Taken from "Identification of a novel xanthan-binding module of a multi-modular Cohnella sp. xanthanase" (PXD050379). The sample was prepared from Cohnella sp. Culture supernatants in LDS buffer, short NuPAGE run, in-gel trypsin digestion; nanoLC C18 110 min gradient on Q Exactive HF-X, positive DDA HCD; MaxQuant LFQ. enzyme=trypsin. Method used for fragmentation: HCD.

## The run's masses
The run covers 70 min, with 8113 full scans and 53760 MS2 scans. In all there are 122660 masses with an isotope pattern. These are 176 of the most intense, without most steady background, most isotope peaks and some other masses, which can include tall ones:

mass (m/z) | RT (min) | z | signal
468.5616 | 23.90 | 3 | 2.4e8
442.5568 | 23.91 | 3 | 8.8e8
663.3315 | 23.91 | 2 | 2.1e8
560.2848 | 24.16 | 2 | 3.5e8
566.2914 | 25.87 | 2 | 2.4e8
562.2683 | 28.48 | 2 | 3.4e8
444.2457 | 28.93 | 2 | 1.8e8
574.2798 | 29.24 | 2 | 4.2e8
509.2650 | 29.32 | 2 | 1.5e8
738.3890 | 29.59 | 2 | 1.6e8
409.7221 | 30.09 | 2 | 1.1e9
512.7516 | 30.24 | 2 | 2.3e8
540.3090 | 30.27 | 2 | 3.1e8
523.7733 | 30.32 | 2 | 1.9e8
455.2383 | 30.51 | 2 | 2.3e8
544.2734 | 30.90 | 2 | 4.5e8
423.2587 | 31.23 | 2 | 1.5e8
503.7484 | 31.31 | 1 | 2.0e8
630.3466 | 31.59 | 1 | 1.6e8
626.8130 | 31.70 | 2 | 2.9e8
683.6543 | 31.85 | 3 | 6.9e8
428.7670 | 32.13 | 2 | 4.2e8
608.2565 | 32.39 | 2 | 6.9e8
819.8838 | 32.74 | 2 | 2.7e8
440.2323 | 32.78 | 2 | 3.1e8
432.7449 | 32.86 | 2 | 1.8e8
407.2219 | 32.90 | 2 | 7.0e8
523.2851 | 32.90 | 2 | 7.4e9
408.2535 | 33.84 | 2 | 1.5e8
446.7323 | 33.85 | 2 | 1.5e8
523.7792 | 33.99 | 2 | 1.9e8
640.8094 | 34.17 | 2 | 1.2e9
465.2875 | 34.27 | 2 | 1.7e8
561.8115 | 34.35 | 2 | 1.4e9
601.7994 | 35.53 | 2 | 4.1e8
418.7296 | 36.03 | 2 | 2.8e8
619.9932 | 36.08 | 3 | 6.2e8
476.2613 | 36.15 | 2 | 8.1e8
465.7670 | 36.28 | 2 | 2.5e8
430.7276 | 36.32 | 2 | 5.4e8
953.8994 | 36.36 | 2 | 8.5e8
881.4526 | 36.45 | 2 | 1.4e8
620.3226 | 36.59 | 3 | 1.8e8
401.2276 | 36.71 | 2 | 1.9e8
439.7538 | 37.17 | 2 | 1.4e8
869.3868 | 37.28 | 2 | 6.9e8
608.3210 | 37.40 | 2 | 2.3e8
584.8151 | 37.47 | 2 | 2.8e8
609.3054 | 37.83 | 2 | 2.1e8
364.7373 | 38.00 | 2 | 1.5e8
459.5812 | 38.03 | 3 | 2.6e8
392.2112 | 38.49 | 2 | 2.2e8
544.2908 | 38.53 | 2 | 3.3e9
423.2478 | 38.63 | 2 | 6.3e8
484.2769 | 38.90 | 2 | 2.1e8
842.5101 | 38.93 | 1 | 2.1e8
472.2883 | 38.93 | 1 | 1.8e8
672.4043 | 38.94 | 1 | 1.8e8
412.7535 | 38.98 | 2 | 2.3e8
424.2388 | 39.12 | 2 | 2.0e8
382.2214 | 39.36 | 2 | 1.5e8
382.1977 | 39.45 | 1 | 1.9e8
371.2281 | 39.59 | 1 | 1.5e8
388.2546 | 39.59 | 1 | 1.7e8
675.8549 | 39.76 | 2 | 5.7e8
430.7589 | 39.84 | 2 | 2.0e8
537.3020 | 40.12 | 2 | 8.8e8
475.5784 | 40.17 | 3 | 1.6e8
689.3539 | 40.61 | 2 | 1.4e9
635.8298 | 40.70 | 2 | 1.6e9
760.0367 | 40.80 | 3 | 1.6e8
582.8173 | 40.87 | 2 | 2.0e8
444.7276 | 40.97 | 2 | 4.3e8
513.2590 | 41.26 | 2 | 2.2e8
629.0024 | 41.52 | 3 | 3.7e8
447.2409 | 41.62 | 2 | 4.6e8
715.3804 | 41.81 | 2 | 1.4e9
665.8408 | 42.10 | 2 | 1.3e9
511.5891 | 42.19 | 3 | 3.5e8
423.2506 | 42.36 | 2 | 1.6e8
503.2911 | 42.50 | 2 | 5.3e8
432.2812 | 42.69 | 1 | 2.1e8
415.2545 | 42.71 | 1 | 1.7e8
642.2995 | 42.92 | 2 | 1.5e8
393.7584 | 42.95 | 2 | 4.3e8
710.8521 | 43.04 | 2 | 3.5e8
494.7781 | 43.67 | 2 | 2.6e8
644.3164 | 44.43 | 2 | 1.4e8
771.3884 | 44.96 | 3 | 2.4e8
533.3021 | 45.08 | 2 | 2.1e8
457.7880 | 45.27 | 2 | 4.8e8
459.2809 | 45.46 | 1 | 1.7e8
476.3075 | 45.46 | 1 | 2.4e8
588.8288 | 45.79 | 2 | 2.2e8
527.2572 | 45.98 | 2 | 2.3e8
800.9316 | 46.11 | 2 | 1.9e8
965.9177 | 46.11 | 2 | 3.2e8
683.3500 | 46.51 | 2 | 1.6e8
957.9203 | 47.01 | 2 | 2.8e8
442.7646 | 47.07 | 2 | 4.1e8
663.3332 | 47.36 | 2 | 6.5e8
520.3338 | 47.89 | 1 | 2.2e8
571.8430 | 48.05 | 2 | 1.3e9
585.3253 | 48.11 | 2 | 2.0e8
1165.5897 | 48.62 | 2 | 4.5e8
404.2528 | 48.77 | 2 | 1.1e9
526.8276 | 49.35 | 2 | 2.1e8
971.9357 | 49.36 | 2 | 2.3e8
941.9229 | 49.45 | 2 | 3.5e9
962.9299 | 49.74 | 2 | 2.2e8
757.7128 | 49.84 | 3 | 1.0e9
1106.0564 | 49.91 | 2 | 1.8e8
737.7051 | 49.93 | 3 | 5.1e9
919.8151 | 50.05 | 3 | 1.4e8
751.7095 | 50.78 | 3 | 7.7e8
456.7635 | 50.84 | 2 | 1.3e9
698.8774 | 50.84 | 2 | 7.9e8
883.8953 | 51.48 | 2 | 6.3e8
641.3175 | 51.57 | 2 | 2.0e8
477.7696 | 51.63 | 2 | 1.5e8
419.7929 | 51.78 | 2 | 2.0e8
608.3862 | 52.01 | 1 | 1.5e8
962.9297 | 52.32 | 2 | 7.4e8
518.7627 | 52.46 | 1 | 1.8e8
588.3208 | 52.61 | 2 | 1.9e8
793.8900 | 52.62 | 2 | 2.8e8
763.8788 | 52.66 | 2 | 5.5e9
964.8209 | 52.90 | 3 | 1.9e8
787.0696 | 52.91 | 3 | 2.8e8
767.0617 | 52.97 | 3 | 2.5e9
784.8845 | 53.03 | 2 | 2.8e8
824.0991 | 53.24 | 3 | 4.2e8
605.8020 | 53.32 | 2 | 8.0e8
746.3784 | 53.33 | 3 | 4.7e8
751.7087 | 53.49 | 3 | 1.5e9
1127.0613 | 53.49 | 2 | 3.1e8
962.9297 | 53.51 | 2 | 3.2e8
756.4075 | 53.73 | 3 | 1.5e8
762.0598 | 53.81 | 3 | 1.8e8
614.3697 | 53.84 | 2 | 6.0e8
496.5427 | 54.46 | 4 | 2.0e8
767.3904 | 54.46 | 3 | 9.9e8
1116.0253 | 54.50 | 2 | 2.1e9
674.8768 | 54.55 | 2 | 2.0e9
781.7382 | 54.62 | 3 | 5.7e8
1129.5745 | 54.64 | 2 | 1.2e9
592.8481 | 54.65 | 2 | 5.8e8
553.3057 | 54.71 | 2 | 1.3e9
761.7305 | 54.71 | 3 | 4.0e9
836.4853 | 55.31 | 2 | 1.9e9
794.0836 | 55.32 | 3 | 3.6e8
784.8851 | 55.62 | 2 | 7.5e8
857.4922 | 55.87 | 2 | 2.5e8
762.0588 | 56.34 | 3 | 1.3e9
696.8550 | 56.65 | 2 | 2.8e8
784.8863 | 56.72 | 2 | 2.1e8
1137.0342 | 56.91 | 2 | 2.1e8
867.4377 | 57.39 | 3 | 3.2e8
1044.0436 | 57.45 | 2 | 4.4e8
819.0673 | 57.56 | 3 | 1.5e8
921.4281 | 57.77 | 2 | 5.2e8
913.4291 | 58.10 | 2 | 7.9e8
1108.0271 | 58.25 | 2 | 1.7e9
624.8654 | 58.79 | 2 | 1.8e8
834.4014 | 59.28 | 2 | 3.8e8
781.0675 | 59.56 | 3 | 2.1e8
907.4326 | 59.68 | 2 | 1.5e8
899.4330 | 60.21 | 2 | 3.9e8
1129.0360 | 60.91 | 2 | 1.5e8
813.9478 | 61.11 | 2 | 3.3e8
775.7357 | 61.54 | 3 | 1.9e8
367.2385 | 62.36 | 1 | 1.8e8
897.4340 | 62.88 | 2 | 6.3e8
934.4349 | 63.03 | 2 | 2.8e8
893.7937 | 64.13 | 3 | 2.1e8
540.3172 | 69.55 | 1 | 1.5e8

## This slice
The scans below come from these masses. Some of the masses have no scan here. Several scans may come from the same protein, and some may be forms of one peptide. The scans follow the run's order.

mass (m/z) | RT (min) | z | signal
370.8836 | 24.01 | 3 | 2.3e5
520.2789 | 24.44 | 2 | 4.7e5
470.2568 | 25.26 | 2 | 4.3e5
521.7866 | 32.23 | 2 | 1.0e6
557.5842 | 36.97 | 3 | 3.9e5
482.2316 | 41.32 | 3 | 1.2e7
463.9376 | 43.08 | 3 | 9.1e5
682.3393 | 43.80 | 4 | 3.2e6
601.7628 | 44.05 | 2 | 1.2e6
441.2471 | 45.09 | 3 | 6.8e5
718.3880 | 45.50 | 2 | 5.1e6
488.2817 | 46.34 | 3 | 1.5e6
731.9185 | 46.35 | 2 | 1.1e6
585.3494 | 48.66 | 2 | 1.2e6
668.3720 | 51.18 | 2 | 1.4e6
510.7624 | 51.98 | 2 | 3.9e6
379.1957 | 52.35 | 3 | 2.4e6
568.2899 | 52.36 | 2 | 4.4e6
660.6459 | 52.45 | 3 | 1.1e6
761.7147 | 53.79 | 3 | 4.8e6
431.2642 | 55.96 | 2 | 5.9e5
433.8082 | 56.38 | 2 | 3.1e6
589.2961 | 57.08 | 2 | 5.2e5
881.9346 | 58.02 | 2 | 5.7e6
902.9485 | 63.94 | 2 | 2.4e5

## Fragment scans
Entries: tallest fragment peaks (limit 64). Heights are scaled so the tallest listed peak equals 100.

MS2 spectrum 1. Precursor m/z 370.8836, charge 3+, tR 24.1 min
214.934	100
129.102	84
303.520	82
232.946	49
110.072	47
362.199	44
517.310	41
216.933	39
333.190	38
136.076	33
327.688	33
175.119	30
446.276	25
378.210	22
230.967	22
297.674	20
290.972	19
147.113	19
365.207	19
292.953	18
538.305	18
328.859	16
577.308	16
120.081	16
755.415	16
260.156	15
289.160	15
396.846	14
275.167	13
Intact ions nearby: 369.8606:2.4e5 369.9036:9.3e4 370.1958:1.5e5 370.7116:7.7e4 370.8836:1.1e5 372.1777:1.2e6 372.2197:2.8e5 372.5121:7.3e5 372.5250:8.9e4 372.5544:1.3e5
Best hit: KNLTHALGTR
How sure: confident, 99%
Protein: DNA ligase (ligA, A0ABT6TU96, Cohnella hashimotonis)
Fragment assignments: imm. H 110.072 | y1 175.119 | b5-NH3²⁺ 289.160 | b5²⁺ 297.674 | y6²⁺ 327.688 | y3 333.190 | parent-NH3³⁺ 365.207 | y7²⁺ 378.210 | y4 446.276 | y5 517.310 | b5-NH3 577.308 | y7 755.415

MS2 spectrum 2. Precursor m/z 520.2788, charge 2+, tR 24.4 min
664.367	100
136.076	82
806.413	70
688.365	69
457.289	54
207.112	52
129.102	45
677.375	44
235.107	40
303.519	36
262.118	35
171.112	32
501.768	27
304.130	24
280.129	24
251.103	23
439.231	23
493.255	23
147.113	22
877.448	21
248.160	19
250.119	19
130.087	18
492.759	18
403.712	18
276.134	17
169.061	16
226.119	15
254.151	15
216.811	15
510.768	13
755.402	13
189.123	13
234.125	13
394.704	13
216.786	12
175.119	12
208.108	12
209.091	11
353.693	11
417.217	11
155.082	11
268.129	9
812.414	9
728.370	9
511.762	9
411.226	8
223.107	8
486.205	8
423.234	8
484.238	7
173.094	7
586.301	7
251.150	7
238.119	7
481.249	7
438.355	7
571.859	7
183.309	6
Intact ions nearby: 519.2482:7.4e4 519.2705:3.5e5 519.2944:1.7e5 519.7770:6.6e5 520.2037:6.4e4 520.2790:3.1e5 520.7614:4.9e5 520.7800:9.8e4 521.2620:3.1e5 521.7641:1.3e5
Best hit: unassigned

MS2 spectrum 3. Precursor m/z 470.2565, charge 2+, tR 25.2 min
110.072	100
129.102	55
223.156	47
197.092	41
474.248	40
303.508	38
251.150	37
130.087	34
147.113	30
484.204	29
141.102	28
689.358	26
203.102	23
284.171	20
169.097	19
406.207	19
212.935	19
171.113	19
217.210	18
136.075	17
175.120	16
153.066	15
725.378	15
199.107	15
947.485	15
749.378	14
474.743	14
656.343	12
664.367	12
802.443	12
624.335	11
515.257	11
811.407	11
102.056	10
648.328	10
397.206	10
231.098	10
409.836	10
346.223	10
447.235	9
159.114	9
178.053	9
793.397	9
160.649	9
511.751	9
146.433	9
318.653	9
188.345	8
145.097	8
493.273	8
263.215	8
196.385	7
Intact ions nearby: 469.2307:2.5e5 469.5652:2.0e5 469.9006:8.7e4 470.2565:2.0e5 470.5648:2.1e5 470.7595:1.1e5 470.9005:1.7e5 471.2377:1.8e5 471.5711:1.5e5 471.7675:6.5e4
Best hit: HILEYHK
How sure: probable, 95%
Protein: Putative DeoR family transcriptional regulator (Stage III sporulation protein D) (DFP98_107167, A0A3D9KDS2, Cohnella phaseoli)
Fragment assignments: imm. E 102.056 | imm. H 110.072 | y1-H2O 129.102 | y1-NH3 130.087 | imm. Y 136.075 | y1 147.113 | a2 223.156 | b2 251.150 | y2 284.171 | b3-H2O 346.223 | b6²⁺ 397.206 | y3 447.235 | b4 493.273 | b5 656.343 | y5 689.358 | b6 793.397 | y6 802.443

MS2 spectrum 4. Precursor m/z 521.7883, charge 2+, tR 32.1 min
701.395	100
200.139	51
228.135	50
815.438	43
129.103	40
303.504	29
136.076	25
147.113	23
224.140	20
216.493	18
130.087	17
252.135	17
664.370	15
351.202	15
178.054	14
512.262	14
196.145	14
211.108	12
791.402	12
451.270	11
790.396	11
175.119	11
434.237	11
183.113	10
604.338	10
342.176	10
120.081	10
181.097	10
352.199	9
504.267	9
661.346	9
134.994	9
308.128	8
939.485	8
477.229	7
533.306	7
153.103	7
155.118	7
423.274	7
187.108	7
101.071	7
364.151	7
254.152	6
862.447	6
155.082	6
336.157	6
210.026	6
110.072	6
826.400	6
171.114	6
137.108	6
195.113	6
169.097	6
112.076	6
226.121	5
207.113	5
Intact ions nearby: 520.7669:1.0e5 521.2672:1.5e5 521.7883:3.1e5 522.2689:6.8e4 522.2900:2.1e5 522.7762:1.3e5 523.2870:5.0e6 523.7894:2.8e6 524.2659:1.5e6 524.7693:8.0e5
Best hit: NLNPAVTASR
How sure: probable, 95%
Protein: DNA ligase (ligA, A0ABT6TU96, Cohnella hashimotonis)
Fragment assignments: y1 175.119 | a2 200.139 | b2-NH3 211.108 | b2 228.135 | b3 342.176 | y7²⁺ 351.202 | y4 434.237 | y5 533.306 | y6 604.338 | y7 701.395 | y8 815.438

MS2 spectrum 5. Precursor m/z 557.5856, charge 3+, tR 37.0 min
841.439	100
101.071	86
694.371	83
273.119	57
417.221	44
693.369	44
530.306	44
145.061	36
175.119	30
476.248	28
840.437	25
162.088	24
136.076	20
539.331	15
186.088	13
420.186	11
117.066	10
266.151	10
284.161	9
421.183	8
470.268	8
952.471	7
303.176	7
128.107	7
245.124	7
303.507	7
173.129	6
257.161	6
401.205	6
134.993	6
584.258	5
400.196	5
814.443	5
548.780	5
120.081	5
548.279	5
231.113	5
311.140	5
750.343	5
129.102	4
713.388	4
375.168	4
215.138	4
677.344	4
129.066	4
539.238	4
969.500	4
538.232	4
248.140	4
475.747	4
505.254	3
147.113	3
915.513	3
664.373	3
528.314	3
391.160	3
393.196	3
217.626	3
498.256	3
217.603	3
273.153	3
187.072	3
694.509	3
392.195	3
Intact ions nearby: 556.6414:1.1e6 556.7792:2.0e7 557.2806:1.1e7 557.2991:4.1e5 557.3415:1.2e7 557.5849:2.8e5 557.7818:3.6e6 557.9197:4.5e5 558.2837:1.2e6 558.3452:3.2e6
Best hit: GRFHMYEGYEPER
How sure: probable, 90%
Protein: Purine nucleoside phosphorylase (KB449_10605, A0ABT6TF25, Cohnella hashimotonis)
Fragment assignments: imm. F 120.081 | imm. Y 136.076 | y1 175.119 | b4 498.256 | y6 750.343

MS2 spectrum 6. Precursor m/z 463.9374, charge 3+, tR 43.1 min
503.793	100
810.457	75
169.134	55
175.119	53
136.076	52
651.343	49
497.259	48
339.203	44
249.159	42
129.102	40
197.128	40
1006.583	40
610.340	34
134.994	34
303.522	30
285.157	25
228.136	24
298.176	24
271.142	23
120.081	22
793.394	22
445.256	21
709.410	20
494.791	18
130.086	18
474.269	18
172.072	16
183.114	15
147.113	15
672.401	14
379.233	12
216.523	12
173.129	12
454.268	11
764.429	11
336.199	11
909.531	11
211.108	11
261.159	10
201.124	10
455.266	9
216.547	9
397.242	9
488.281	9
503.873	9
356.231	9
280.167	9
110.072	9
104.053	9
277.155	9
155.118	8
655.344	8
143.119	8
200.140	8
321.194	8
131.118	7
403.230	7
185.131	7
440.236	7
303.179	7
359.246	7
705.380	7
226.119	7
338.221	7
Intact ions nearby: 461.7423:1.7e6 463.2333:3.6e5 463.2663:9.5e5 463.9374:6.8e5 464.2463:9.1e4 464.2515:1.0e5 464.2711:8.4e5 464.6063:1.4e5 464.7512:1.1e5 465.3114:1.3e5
Best hit: LNGVPVTIVGHQR
How sure: confident, 98%
Protein: a variant or close relative of Acetyl-coenzyme A carboxylase carboxyl transferase subunit alpha (accA, A0ABT6TCM5, Cohnella hashimotonis)
Fragment assignments: imm. H 110.072 | y1 175.119 | a2 200.140 | b2-NH3 211.108 | b2 228.136 | int. NGV 271.142 | int. PVT-H2O 280.167 | b3 285.157 | int. PVT 298.176 | y2 303.179 | y3 440.236 | y8²⁺ 455.266 | y9-H2O²⁺ 494.791 | y4 497.259 | y9²⁺ 503.793 | y6 709.410 | y7 810.457 | y8 909.531 | y9 1006.583

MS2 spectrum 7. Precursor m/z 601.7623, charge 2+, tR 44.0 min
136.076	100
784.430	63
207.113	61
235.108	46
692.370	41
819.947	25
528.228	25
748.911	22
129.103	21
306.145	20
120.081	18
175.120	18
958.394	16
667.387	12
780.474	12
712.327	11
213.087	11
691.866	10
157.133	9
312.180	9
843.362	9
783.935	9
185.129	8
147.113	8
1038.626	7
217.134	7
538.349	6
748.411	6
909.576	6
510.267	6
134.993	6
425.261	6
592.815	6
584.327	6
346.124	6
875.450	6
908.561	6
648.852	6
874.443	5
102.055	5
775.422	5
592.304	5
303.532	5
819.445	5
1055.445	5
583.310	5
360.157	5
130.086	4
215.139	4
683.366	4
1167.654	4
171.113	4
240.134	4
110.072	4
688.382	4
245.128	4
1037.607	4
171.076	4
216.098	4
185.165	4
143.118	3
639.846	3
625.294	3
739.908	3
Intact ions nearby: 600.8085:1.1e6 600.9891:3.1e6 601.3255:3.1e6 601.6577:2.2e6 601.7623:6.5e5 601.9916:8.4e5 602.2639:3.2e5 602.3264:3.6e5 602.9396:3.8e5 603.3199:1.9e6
Best hit: FPDMSDAYTR
How sure: confident, 99%
Protein: Purine nucleoside phosphorylase (KB449_10605, A0ABT6TF25, Cohnella hashimotonis)
Fragment assignments: imm. F 120.081 | imm. Y 136.076 | y1 175.120 | a2 217.134 | b2 245.128 | b3 360.157 | y4 510.267 | y9²⁺ 528.228 | y5 625.294 | y6 712.327 | y7 843.362 | y8 958.394 | y9 1055.445

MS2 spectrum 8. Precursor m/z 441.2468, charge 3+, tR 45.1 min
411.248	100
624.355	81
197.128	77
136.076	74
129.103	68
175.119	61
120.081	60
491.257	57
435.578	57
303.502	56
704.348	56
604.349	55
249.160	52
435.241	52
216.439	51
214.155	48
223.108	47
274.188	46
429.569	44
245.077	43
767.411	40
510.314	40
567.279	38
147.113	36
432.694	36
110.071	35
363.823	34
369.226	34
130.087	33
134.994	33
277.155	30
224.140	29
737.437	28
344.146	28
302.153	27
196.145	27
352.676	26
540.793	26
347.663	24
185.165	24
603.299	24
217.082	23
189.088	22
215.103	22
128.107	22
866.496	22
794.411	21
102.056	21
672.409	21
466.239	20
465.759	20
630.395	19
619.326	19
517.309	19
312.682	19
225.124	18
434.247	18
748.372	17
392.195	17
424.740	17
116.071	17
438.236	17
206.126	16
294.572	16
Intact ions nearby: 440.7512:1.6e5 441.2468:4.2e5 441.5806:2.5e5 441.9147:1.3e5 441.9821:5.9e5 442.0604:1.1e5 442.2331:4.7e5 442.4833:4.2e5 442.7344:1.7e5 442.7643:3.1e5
Best hit: QLVDELNVHVR
How sure: confident, 99%
Protein: DNA ligase (ligA, A0ABT6TU96, Cohnella hashimotonis)
Fragment assignments: imm. E 102.056 | imm. H 110.071 | y1 175.119 | y3²⁺ 206.126 | a2 214.155 | b2-H2O 224.140 | b2-NH3 225.124 | y2 274.188 | y5²⁺ 312.682 | int. VDE 344.146 | y6²⁺ 369.226 | y3 411.248 | y7-H2O²⁺ 424.740 | parent-H2O³⁺ 435.241 | parent-H2O³⁺+i 435.578 | b4-H2O 438.236 | y8²⁺ 491.257 | y4 510.314 | y9²⁺ 540.793 | b5-H2O 567.279 | y5 624.355 | y6 737.437 | b7-H2O 794.411 | y7 866.496

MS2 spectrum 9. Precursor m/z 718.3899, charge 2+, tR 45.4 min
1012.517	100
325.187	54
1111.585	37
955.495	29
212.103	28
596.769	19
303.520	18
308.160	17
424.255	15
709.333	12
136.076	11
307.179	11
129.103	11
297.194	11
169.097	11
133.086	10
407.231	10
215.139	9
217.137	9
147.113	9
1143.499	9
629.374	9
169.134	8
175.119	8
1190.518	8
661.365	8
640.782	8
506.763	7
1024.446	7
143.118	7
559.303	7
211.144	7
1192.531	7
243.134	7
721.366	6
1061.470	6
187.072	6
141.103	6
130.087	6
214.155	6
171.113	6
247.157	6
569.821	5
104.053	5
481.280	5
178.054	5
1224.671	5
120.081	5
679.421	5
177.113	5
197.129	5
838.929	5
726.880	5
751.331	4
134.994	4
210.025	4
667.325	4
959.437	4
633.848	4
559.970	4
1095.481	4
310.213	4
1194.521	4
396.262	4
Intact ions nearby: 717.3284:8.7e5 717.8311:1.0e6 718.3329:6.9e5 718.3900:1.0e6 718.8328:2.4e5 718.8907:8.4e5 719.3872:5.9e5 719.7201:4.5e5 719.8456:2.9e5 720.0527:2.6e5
Best hit: NPLVGPNDNALGVR
How sure: confident, 99%
Protein: Purine nucleoside phosphorylase (KB449_10605, A0ABT6TF25, Cohnella hashimotonis)
Fragment assignments: int. LG-CO 143.118 | int. LG 171.113 | y1 175.119 | int. PL 211.144 | b2 212.103 | a3 297.194 | b3-H2O 307.179 | b3-NH3 308.160 | int. PLV 310.213 | b3 325.187 | a4 396.262 | b4-NH3 407.231 | b4 424.255 | b5 481.280 | y10²⁺ 506.763 | y6 629.374 | y13²⁺ 661.365 | y9 955.495 | y10 1012.517 | y11 1111.585 | y12 1224.671
Further peaks fit a co-eluting peptide: IEPASWEDMTQK (2+), giving y1 147.113 | b2 243.134 | y6 751.331 | y8 1024.446 | y9 1095.481 | y10 1192.531

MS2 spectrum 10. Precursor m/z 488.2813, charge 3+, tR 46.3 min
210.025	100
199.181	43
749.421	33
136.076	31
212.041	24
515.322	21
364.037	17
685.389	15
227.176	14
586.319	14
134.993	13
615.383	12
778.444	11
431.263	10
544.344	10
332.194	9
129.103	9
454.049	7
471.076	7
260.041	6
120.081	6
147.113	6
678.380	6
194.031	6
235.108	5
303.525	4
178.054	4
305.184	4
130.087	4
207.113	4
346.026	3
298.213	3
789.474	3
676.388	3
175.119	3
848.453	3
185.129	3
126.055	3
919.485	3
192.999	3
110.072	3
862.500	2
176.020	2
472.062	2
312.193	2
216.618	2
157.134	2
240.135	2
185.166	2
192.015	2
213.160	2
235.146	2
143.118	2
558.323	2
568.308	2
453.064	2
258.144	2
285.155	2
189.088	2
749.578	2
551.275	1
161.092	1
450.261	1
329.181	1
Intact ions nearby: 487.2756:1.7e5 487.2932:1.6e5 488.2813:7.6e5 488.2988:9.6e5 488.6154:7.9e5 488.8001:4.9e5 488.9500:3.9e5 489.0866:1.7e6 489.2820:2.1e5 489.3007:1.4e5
Best hit: KEGSLAVYAIVGQK
How sure: confident, 99%
Protein: Coproheme decarboxylase (chdC, A0ABT6TBU5, Cohnella hashimotonis)
Fragment assignments: y1-H2O 129.103 | y1-NH3 130.087 | imm. Y 136.076 | y1 147.113 | b2-H2O 240.135 | b2 258.144 | b6-NH3²⁺ 285.155 | int. GSLA 329.181 | y3 332.194 | y4 431.263 | y5 544.344 | a6 558.323 | b6-H2O 568.308 | b6 586.319 | y6 615.383 | b7 685.389 | y7 778.444 | b8 848.453 | b9 919.485

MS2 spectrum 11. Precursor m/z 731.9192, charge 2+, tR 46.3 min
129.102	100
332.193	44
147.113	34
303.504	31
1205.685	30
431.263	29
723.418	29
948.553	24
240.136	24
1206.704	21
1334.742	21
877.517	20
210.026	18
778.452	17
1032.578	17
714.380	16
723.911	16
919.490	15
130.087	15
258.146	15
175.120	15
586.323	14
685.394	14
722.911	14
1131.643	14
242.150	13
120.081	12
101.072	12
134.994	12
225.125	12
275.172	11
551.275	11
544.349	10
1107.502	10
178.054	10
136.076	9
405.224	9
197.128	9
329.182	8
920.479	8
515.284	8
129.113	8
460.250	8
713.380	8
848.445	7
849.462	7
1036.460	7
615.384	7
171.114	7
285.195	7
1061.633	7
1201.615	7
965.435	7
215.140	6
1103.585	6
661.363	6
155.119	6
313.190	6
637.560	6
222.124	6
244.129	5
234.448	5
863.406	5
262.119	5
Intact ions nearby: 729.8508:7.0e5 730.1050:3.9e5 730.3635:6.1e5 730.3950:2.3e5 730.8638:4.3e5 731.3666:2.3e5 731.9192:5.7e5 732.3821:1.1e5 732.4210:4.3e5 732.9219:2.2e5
Same neutral mass as scan 10, in a different charge state and at about the same time. The peaks in common include that scan's b8, b9, y1, y3, y4, y5, y6 and y7.
Best hit: KEGSLAVYAIVGQK
How sure: confident, 99%
Protein: Coproheme decarboxylase (chdC, A0ABT6TBU5, Cohnella hashimotonis)
Fragment assignments: imm. Q 101.072 | y1-H2O 129.102 | y1-NH3 130.087 | imm. Y 136.076 | y1 147.113 | int. AV 171.114 | b2-H2O 240.136 | b2 258.146 | y2 275.172 | int. GSLA 329.182 | y3 332.193 | y4 431.263 | b9²⁺ 460.250 | b5 515.284 | y5 544.349 | b6 586.323 | y6 615.384 | b7 685.394 | parent-H2O²⁺ 722.911 | y7 778.452 | b8 848.445 | y8 877.517 | b9 919.490 | y9 948.553 | b10 1032.578 | y10 1061.633 | b11 1131.643 | y12 1205.685 | y13 1334.742

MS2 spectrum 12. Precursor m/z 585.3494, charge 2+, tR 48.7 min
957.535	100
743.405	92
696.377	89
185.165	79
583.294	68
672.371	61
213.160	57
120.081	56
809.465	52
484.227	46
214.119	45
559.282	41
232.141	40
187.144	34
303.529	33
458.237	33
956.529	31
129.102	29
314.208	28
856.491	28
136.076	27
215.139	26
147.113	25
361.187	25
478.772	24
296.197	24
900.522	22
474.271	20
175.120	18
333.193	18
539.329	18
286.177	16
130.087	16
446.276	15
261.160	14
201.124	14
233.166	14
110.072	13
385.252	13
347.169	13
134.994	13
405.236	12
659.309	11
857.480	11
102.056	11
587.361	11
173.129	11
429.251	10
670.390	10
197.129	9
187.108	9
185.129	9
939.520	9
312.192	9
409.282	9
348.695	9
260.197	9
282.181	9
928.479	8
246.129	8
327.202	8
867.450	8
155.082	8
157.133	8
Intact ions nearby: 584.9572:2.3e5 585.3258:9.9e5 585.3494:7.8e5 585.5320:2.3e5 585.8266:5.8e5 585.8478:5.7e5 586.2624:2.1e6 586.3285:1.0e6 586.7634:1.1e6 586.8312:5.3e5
Best hit: IVTLALTPGER
How sure: confident, 99%
Protein: PIG-L family deacetylase (KB449_27155, A0ABT6TP75, Cohnella hashimotonis)
Fragment assignments: imm. E 102.056 | y1 175.120 | a2 185.165 | b2 213.160 | int. TLA 286.177 | b3-H2O 296.197 | int. LTP 312.192 | b3 314.208 | y3 361.187 | b4-H2O 409.282 | y4 458.237 | y5 559.282 | y6 672.371 | y7 743.405 | y8 856.491 | y9-H2O 939.520 | y9 957.535
Further peaks fit a co-eluting peptide: GGVFLLVHDGR (2+), giving b3 214.119 | y2 232.141 | y3 347.169 | b5 474.271 | y4 484.227 | y5 583.294 | b6 587.361 | y6 696.377 | y7 809.465 | y8 956.529

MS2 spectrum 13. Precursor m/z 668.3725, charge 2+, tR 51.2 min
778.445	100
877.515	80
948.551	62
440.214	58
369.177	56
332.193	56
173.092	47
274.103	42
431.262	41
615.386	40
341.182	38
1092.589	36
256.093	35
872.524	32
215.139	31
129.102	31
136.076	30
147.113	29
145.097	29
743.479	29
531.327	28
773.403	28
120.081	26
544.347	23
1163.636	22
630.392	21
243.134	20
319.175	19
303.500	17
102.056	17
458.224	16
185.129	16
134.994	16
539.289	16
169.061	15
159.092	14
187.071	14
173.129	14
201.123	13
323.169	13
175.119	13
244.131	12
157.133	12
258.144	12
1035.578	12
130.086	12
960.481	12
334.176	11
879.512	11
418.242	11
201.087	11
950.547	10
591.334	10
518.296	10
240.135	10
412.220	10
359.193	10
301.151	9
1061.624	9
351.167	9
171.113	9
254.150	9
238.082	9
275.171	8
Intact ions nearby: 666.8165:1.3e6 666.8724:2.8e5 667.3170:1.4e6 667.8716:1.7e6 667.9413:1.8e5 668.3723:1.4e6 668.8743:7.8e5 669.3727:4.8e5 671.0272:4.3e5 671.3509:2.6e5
Best hit: EGSLAVYAIVGQK isolated at M+1
How sure: confident, 99%
Protein: Coproheme decarboxylase (chdC, A0ABT6TBU5, Cohnella hashimotonis)
Fragment assignments: a1 102.056 | y1-H2O 129.102 | y1-NH3 130.086 | imm. Y 136.076 | y1 147.113 | int. LA-CO 157.133 | b2-H2O 169.061 | int. AV 171.113 | int. SL-CO 173.129 | int. LA 185.129 | b2 187.071 | int. SL 201.123 | b3-H2O 256.093 | y2-NH3 258.144 | b3 274.103 | y2 275.171 | y3 332.193 | int. AVY 334.176 | b4-H2O 369.177 | y4 431.262 | b5-H2O 440.214 | b5 458.224 | y10²⁺ 531.327 | b6-H2O 539.289 | y5 544.347 | y6 615.386 | y7 778.445 | y8 877.515 | y9 948.551

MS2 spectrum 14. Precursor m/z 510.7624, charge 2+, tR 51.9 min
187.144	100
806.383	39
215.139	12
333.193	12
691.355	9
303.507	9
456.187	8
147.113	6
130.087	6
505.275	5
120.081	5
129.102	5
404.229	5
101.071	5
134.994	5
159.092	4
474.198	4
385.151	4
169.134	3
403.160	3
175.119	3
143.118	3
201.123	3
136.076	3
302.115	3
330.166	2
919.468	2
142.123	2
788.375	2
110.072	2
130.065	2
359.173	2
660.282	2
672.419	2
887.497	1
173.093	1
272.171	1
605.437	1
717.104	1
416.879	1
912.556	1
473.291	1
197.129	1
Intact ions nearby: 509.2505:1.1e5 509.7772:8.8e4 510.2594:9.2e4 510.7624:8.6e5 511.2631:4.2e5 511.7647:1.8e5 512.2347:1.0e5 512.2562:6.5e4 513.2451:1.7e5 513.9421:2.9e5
Best hit: TIDWTAWK
How sure: confident, 99%
Protein: Coproheme decarboxylase (chdC, A0ABT6TBU5, Cohnella hashimotonis)
Fragment assignments: y1-H2O 129.102 | y1-NH3 130.087 | y1 147.113 | imm. W 159.092 | int. TA 173.093 | a2 187.144 | b2-H2O 197.129 | b2 215.139 | int. DW 302.115 | b3 330.166 | y2 333.193 | int. WTA 359.173 | int. DWT-H2O 385.151 | int. DWT 403.160 | y3 404.229 | int. DWTA 474.198 | y4 505.275 | y5 691.355 | y6-H2O 788.375 | y6 806.383 | y7 919.468

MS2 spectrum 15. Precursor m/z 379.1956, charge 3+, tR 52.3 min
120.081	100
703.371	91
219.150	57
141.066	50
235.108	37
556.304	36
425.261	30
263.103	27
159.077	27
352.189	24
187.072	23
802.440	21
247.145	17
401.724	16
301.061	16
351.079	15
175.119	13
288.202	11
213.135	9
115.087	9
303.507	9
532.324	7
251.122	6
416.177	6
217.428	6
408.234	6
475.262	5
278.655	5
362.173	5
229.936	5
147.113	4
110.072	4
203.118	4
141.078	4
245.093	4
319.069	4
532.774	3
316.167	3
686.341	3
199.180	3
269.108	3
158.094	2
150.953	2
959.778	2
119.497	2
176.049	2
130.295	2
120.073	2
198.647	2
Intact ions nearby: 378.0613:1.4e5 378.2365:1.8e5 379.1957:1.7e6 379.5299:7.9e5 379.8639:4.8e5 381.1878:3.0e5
Best hit: ADFVFMHLR
How sure: confident, 99%
Protein: Coproheme decarboxylase (chdC, A0ABT6TBU5, Cohnella hashimotonis)
Fragment assignments: imm. H 110.072 | imm. F 120.081 | y1-NH3 158.094 | a2 159.077 | y1 175.119 | b2 187.072 | y3²⁺ 213.135 | int. FV-CO 219.150 | int. DF-CO 235.108 | int. FV 247.145 | int. DF 263.103 | int. MH 269.108 | y4²⁺ 278.655 | y2 288.202 | y5²⁺ 352.189 | int. DFV 362.173 | y6²⁺ 401.724 | y3-NH3 408.234 | int. FMH 416.177 | y3 425.261 | y7²⁺ 475.262 | y8²⁺ 532.774 | y4 556.304 | y5-NH3 686.341 | y5 703.371 | y6 802.440

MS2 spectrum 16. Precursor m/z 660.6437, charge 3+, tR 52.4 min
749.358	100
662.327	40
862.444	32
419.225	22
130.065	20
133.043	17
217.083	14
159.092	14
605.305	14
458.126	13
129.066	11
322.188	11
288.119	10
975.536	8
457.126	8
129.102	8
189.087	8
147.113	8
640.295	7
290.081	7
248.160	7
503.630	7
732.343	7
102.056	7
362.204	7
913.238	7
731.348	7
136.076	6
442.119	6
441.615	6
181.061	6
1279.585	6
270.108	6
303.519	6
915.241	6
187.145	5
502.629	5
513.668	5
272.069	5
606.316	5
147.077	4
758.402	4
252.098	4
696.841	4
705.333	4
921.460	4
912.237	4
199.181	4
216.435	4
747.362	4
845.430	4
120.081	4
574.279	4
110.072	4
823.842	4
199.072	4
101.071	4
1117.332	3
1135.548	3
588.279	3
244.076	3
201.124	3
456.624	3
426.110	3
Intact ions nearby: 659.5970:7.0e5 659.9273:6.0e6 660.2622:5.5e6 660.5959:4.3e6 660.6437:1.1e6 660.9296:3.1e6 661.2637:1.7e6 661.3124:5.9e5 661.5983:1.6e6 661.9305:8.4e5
Best hit: SEAAQTLDGWYALHDFR
How sure: probable, 90%
Protein: Coproheme decarboxylase (chdC, A0ABT6TBU5, Cohnella hashimotonis)
Fragment assignments: imm. Q 101.071 | imm. E 102.056 | imm. H 110.072 | imm. F 120.081 | imm. Y 136.076 | imm. W 159.092 | a2 189.087 | b2-H2O 199.072 | b2 217.083 | b3-H2O 270.108 | b3 288.119 | y2 322.188 | y4 574.279 | y10²⁺ 640.295 | y11²⁺ 696.841 | y12²⁺ 747.362 | y6 758.402 | y7 921.460 | y10 1279.585

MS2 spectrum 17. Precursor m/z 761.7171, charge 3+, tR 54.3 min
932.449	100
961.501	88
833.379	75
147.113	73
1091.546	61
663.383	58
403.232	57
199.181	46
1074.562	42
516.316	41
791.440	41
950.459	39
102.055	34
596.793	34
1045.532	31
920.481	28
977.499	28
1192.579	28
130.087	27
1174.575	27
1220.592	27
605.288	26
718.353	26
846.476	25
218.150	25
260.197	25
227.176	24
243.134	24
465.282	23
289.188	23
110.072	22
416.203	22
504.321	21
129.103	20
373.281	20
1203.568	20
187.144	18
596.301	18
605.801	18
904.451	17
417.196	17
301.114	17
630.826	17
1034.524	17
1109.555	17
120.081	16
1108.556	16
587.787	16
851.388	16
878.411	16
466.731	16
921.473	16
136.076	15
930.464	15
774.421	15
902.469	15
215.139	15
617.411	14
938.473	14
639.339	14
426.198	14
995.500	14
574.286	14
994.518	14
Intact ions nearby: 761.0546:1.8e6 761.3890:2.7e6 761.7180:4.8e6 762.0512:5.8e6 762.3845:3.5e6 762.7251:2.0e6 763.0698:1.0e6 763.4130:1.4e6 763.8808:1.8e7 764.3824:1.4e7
Best hit: unidentified

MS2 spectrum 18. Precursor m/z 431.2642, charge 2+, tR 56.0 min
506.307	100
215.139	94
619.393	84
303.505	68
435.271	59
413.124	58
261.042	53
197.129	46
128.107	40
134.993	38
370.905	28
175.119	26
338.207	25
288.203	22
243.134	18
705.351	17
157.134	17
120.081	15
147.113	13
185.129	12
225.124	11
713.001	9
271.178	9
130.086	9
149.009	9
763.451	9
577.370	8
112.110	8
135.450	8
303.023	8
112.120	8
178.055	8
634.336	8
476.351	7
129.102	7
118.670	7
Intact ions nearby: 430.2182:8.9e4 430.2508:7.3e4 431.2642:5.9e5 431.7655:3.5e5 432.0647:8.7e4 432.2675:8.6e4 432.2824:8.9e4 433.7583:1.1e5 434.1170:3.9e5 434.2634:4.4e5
Best hit: EILAFLR
How sure: confident, 98%
Protein: DNA ligase (ligA, A0ABT6TU96, Cohnella hashimotonis)
Fragment assignments: imm. F 120.081 | int. LA-CO 157.134 | y1 175.119 | int. LA 185.129 | a2 215.139 | b2-H2O 225.124 | b2 243.134 | y2-NH3 271.178 | y2 288.203 | b3-H2O 338.207 | y3 435.271 | y4 506.307 | y5 619.393

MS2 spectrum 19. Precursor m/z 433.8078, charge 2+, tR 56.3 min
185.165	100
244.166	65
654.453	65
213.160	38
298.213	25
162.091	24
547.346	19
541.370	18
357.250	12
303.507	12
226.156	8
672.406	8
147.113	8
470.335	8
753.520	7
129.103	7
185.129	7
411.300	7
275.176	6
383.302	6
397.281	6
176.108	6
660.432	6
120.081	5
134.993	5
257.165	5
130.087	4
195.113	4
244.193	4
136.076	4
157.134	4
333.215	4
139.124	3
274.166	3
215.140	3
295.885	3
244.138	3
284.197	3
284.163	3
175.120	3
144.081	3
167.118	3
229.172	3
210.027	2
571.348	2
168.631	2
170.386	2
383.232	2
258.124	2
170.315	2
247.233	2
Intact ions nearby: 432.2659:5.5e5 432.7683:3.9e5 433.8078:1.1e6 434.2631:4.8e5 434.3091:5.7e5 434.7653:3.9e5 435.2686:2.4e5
Best hit: LVLALLPK
How sure: confident, 99%
Protein: Purine nucleoside phosphorylase (KB449_10605, A0ABT6TF25, Cohnella hashimotonis)
Fragment assignments: y1-H2O 129.103 | y1-NH3 130.087 | y1 147.113 | int. LA-CO 157.134 | int. LA 185.129 | a2 185.165 | b2 213.160 | y2-H2O 226.156 | y2 244.166 | int. VLA 284.197 | int. LAL 298.213 | y3 357.250 | b4 397.281 | y4 470.335 | y5 541.370 | y6 654.453 | y7 753.520

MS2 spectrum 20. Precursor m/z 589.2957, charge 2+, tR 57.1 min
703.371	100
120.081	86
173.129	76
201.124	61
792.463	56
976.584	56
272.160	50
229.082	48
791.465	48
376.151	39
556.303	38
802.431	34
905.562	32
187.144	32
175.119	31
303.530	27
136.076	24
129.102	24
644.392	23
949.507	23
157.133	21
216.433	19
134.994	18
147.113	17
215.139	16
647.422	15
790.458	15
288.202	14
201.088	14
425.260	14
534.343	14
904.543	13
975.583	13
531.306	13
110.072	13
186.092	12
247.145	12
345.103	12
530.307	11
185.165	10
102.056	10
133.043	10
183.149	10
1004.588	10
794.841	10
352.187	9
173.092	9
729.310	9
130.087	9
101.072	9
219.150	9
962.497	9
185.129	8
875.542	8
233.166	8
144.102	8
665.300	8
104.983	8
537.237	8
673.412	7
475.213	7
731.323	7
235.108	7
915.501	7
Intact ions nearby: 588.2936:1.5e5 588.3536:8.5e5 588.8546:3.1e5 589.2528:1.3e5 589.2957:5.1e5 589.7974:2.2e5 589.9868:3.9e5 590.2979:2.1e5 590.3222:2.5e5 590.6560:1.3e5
Compared with scan 15, this peptide measures about 42.01 Da heavier. The peaks in common include that scan's y1, y2, y3, y4, y5, y5²⁺ and y6. Moved by the same mass: that scan's b2 to 229.082.
Best hit: [+42.0106]-ADFVFMHLR
How sure: probable, 85%
Also possible: something unlisted, unlikely, 15%
Protein: Coproheme decarboxylase (chdC, A0ABT6TBU5, Cohnella hashimotonis)
Fragment assignments: imm. H 110.072 | imm. F 120.081 | y1 175.119 | a2 201.088 | b2 229.082 | y2 288.202 | y5²⁺ 352.187 | b3 376.151 | y3 425.260 | b4 475.213 | y4 556.303 | y5 703.371 | y6 802.431 | y7 949.507

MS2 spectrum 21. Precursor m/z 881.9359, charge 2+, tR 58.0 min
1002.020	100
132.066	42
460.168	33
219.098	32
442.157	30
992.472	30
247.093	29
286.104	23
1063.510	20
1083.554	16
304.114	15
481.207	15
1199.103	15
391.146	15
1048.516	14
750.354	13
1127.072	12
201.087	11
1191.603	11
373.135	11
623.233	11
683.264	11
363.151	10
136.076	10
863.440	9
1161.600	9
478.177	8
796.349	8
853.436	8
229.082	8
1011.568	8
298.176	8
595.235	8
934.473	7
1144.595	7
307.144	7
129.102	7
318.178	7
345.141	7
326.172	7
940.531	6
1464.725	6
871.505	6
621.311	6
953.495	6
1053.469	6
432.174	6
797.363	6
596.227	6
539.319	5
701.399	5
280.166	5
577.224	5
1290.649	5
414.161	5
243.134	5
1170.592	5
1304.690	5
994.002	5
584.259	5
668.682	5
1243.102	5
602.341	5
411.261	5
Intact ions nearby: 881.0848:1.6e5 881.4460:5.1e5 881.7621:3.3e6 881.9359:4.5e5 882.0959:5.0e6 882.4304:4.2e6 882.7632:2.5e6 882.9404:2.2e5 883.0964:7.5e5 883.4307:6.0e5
Best hit: ETLEELNAIENAFNR
How sure: probable, 90%
Protein: Coproheme decarboxylase (chdC, A0ABT6TBU5, Cohnella hashimotonis)
Fragment assignments: b3-H2O 326.172 | b5-H2O 584.259 | y5 621.311 | y6 750.354 | y7 863.440 | y8 934.473 | y9 1048.516 | y10 1161.600 | y11 1290.649

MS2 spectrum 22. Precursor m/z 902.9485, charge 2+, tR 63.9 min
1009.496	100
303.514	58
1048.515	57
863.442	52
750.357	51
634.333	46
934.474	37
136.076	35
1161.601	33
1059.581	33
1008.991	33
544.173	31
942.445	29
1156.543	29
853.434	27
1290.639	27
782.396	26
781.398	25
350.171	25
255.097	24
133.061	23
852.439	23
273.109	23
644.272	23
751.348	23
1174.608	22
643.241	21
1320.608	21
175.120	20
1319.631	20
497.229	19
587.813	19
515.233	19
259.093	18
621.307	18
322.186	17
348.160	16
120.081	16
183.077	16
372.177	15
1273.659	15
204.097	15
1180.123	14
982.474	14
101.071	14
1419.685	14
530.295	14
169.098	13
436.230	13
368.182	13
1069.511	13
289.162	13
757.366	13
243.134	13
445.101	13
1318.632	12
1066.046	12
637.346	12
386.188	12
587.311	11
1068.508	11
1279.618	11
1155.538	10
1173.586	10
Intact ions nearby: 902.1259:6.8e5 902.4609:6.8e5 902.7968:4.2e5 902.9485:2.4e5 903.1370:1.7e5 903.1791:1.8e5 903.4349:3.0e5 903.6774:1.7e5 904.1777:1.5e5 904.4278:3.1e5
Against scan 21, the neutral mass is about 42.03 Da heavier. Shared peaks include that scan's y5, y6, y7, y8, y9, y10 and y11.
Best hit: [+42.0106]-ETLEELNAIENAFNR
How sure: probable, 85%
Also possible: something unlisted, unlikely, 15%
Protein: Coproheme decarboxylase (chdC, A0ABT6TBU5, Cohnella hashimotonis)
Fragment assignments: imm. F 120.081 | y1 175.120 | b2-H2O 255.097 | b2 273.109 | y2 289.162 | b3-H2O 368.182 | int. LEE 372.177 | b3 386.188 | y3 436.230 | b4-H2O 497.229 | b4 515.233 | y5 621.307 | b5 644.272 | y6 750.357 | b6 757.366 | y7 863.442 | y8 934.474 | b8 942.445 | y9 1048.515 | y10 1161.601 | y11 1290.639 | y12 1419.685

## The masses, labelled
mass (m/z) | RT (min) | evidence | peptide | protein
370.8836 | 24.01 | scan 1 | KNLTHALGTR | ligA
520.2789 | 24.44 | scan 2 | unknown | -
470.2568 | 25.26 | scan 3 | HILEYHK | Putative DeoR family transcriptional regulator (Stage III sporulation protein D) (A0A3D9KDS2)
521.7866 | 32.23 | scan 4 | NLNPAVTASR | ligA
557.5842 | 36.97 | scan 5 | GRFHMYEGYEPER | Purine nucleoside phosphorylase (A0ABT6TF25)
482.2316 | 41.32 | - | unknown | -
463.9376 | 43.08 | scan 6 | LNGVPVTIVGHQR | a variant or close relative of accA
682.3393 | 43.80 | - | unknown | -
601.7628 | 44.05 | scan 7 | FPDMSDAYTR | Purine nucleoside phosphorylase (A0ABT6TF25)
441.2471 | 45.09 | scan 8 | QLVDELNVHVR | ligA
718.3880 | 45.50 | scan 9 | NPLVGPNDNALGVR | Purine nucleoside phosphorylase (A0ABT6TF25)
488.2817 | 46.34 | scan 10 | KEGSLAVYAIVGQK | chdC
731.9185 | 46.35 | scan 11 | KEGSLAVYAIVGQK | chdC
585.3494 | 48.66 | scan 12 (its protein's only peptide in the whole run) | IVTLALTPGER | PIG-L family deacetylase (A0ABT6TP75) (rests on one peptide)
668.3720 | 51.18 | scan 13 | EGSLAVYAIVGQK isolated at M+1 | chdC
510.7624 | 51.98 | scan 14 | TIDWTAWK | chdC
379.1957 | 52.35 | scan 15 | ADFVFMHLR | chdC
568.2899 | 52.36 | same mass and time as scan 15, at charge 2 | ADFVFMHLR | chdC
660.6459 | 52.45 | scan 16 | SEAAQTLDGWYALHDFR | chdC
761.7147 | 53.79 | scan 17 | unknown | -
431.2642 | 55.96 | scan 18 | EILAFLR | ligA
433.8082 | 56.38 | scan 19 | LVLALLPK | Purine nucleoside phosphorylase (A0ABT6TF25)
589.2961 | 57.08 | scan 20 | [+42.0106]-ADFVFMHLR | chdC
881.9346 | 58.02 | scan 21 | ETLEELNAIENAFNR | chdC
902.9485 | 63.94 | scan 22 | [+42.0106]-ETLEELNAIENAFNR | chdC

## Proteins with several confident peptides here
- Scans 1, 4, 8 and 18: 4 peptides of DNA ligase (ligA, A0ABT6TU96, Cohnella hashimotonis). These scans cover residues 10-20, 211-220, 244-250 and 370-379 of its 678 residues.
- Scans 5, 7, 9 and 19: 4 peptides of Purine nucleoside phosphorylase (KB449_10605, A0ABT6TF25, Cohnella hashimotonis). These scans cover residues 82-94, 141-164 and 266-273 of its 274 residues.
- Scans 10, 11, 13, 14, 15, 16, 20, 21 and 22: 6 peptides of Coproheme decarboxylase (chdC, A0ABT6TBU5, Cohnella hashimotonis). These scans cover residues 2-26 and 54-91 of its 248 residues.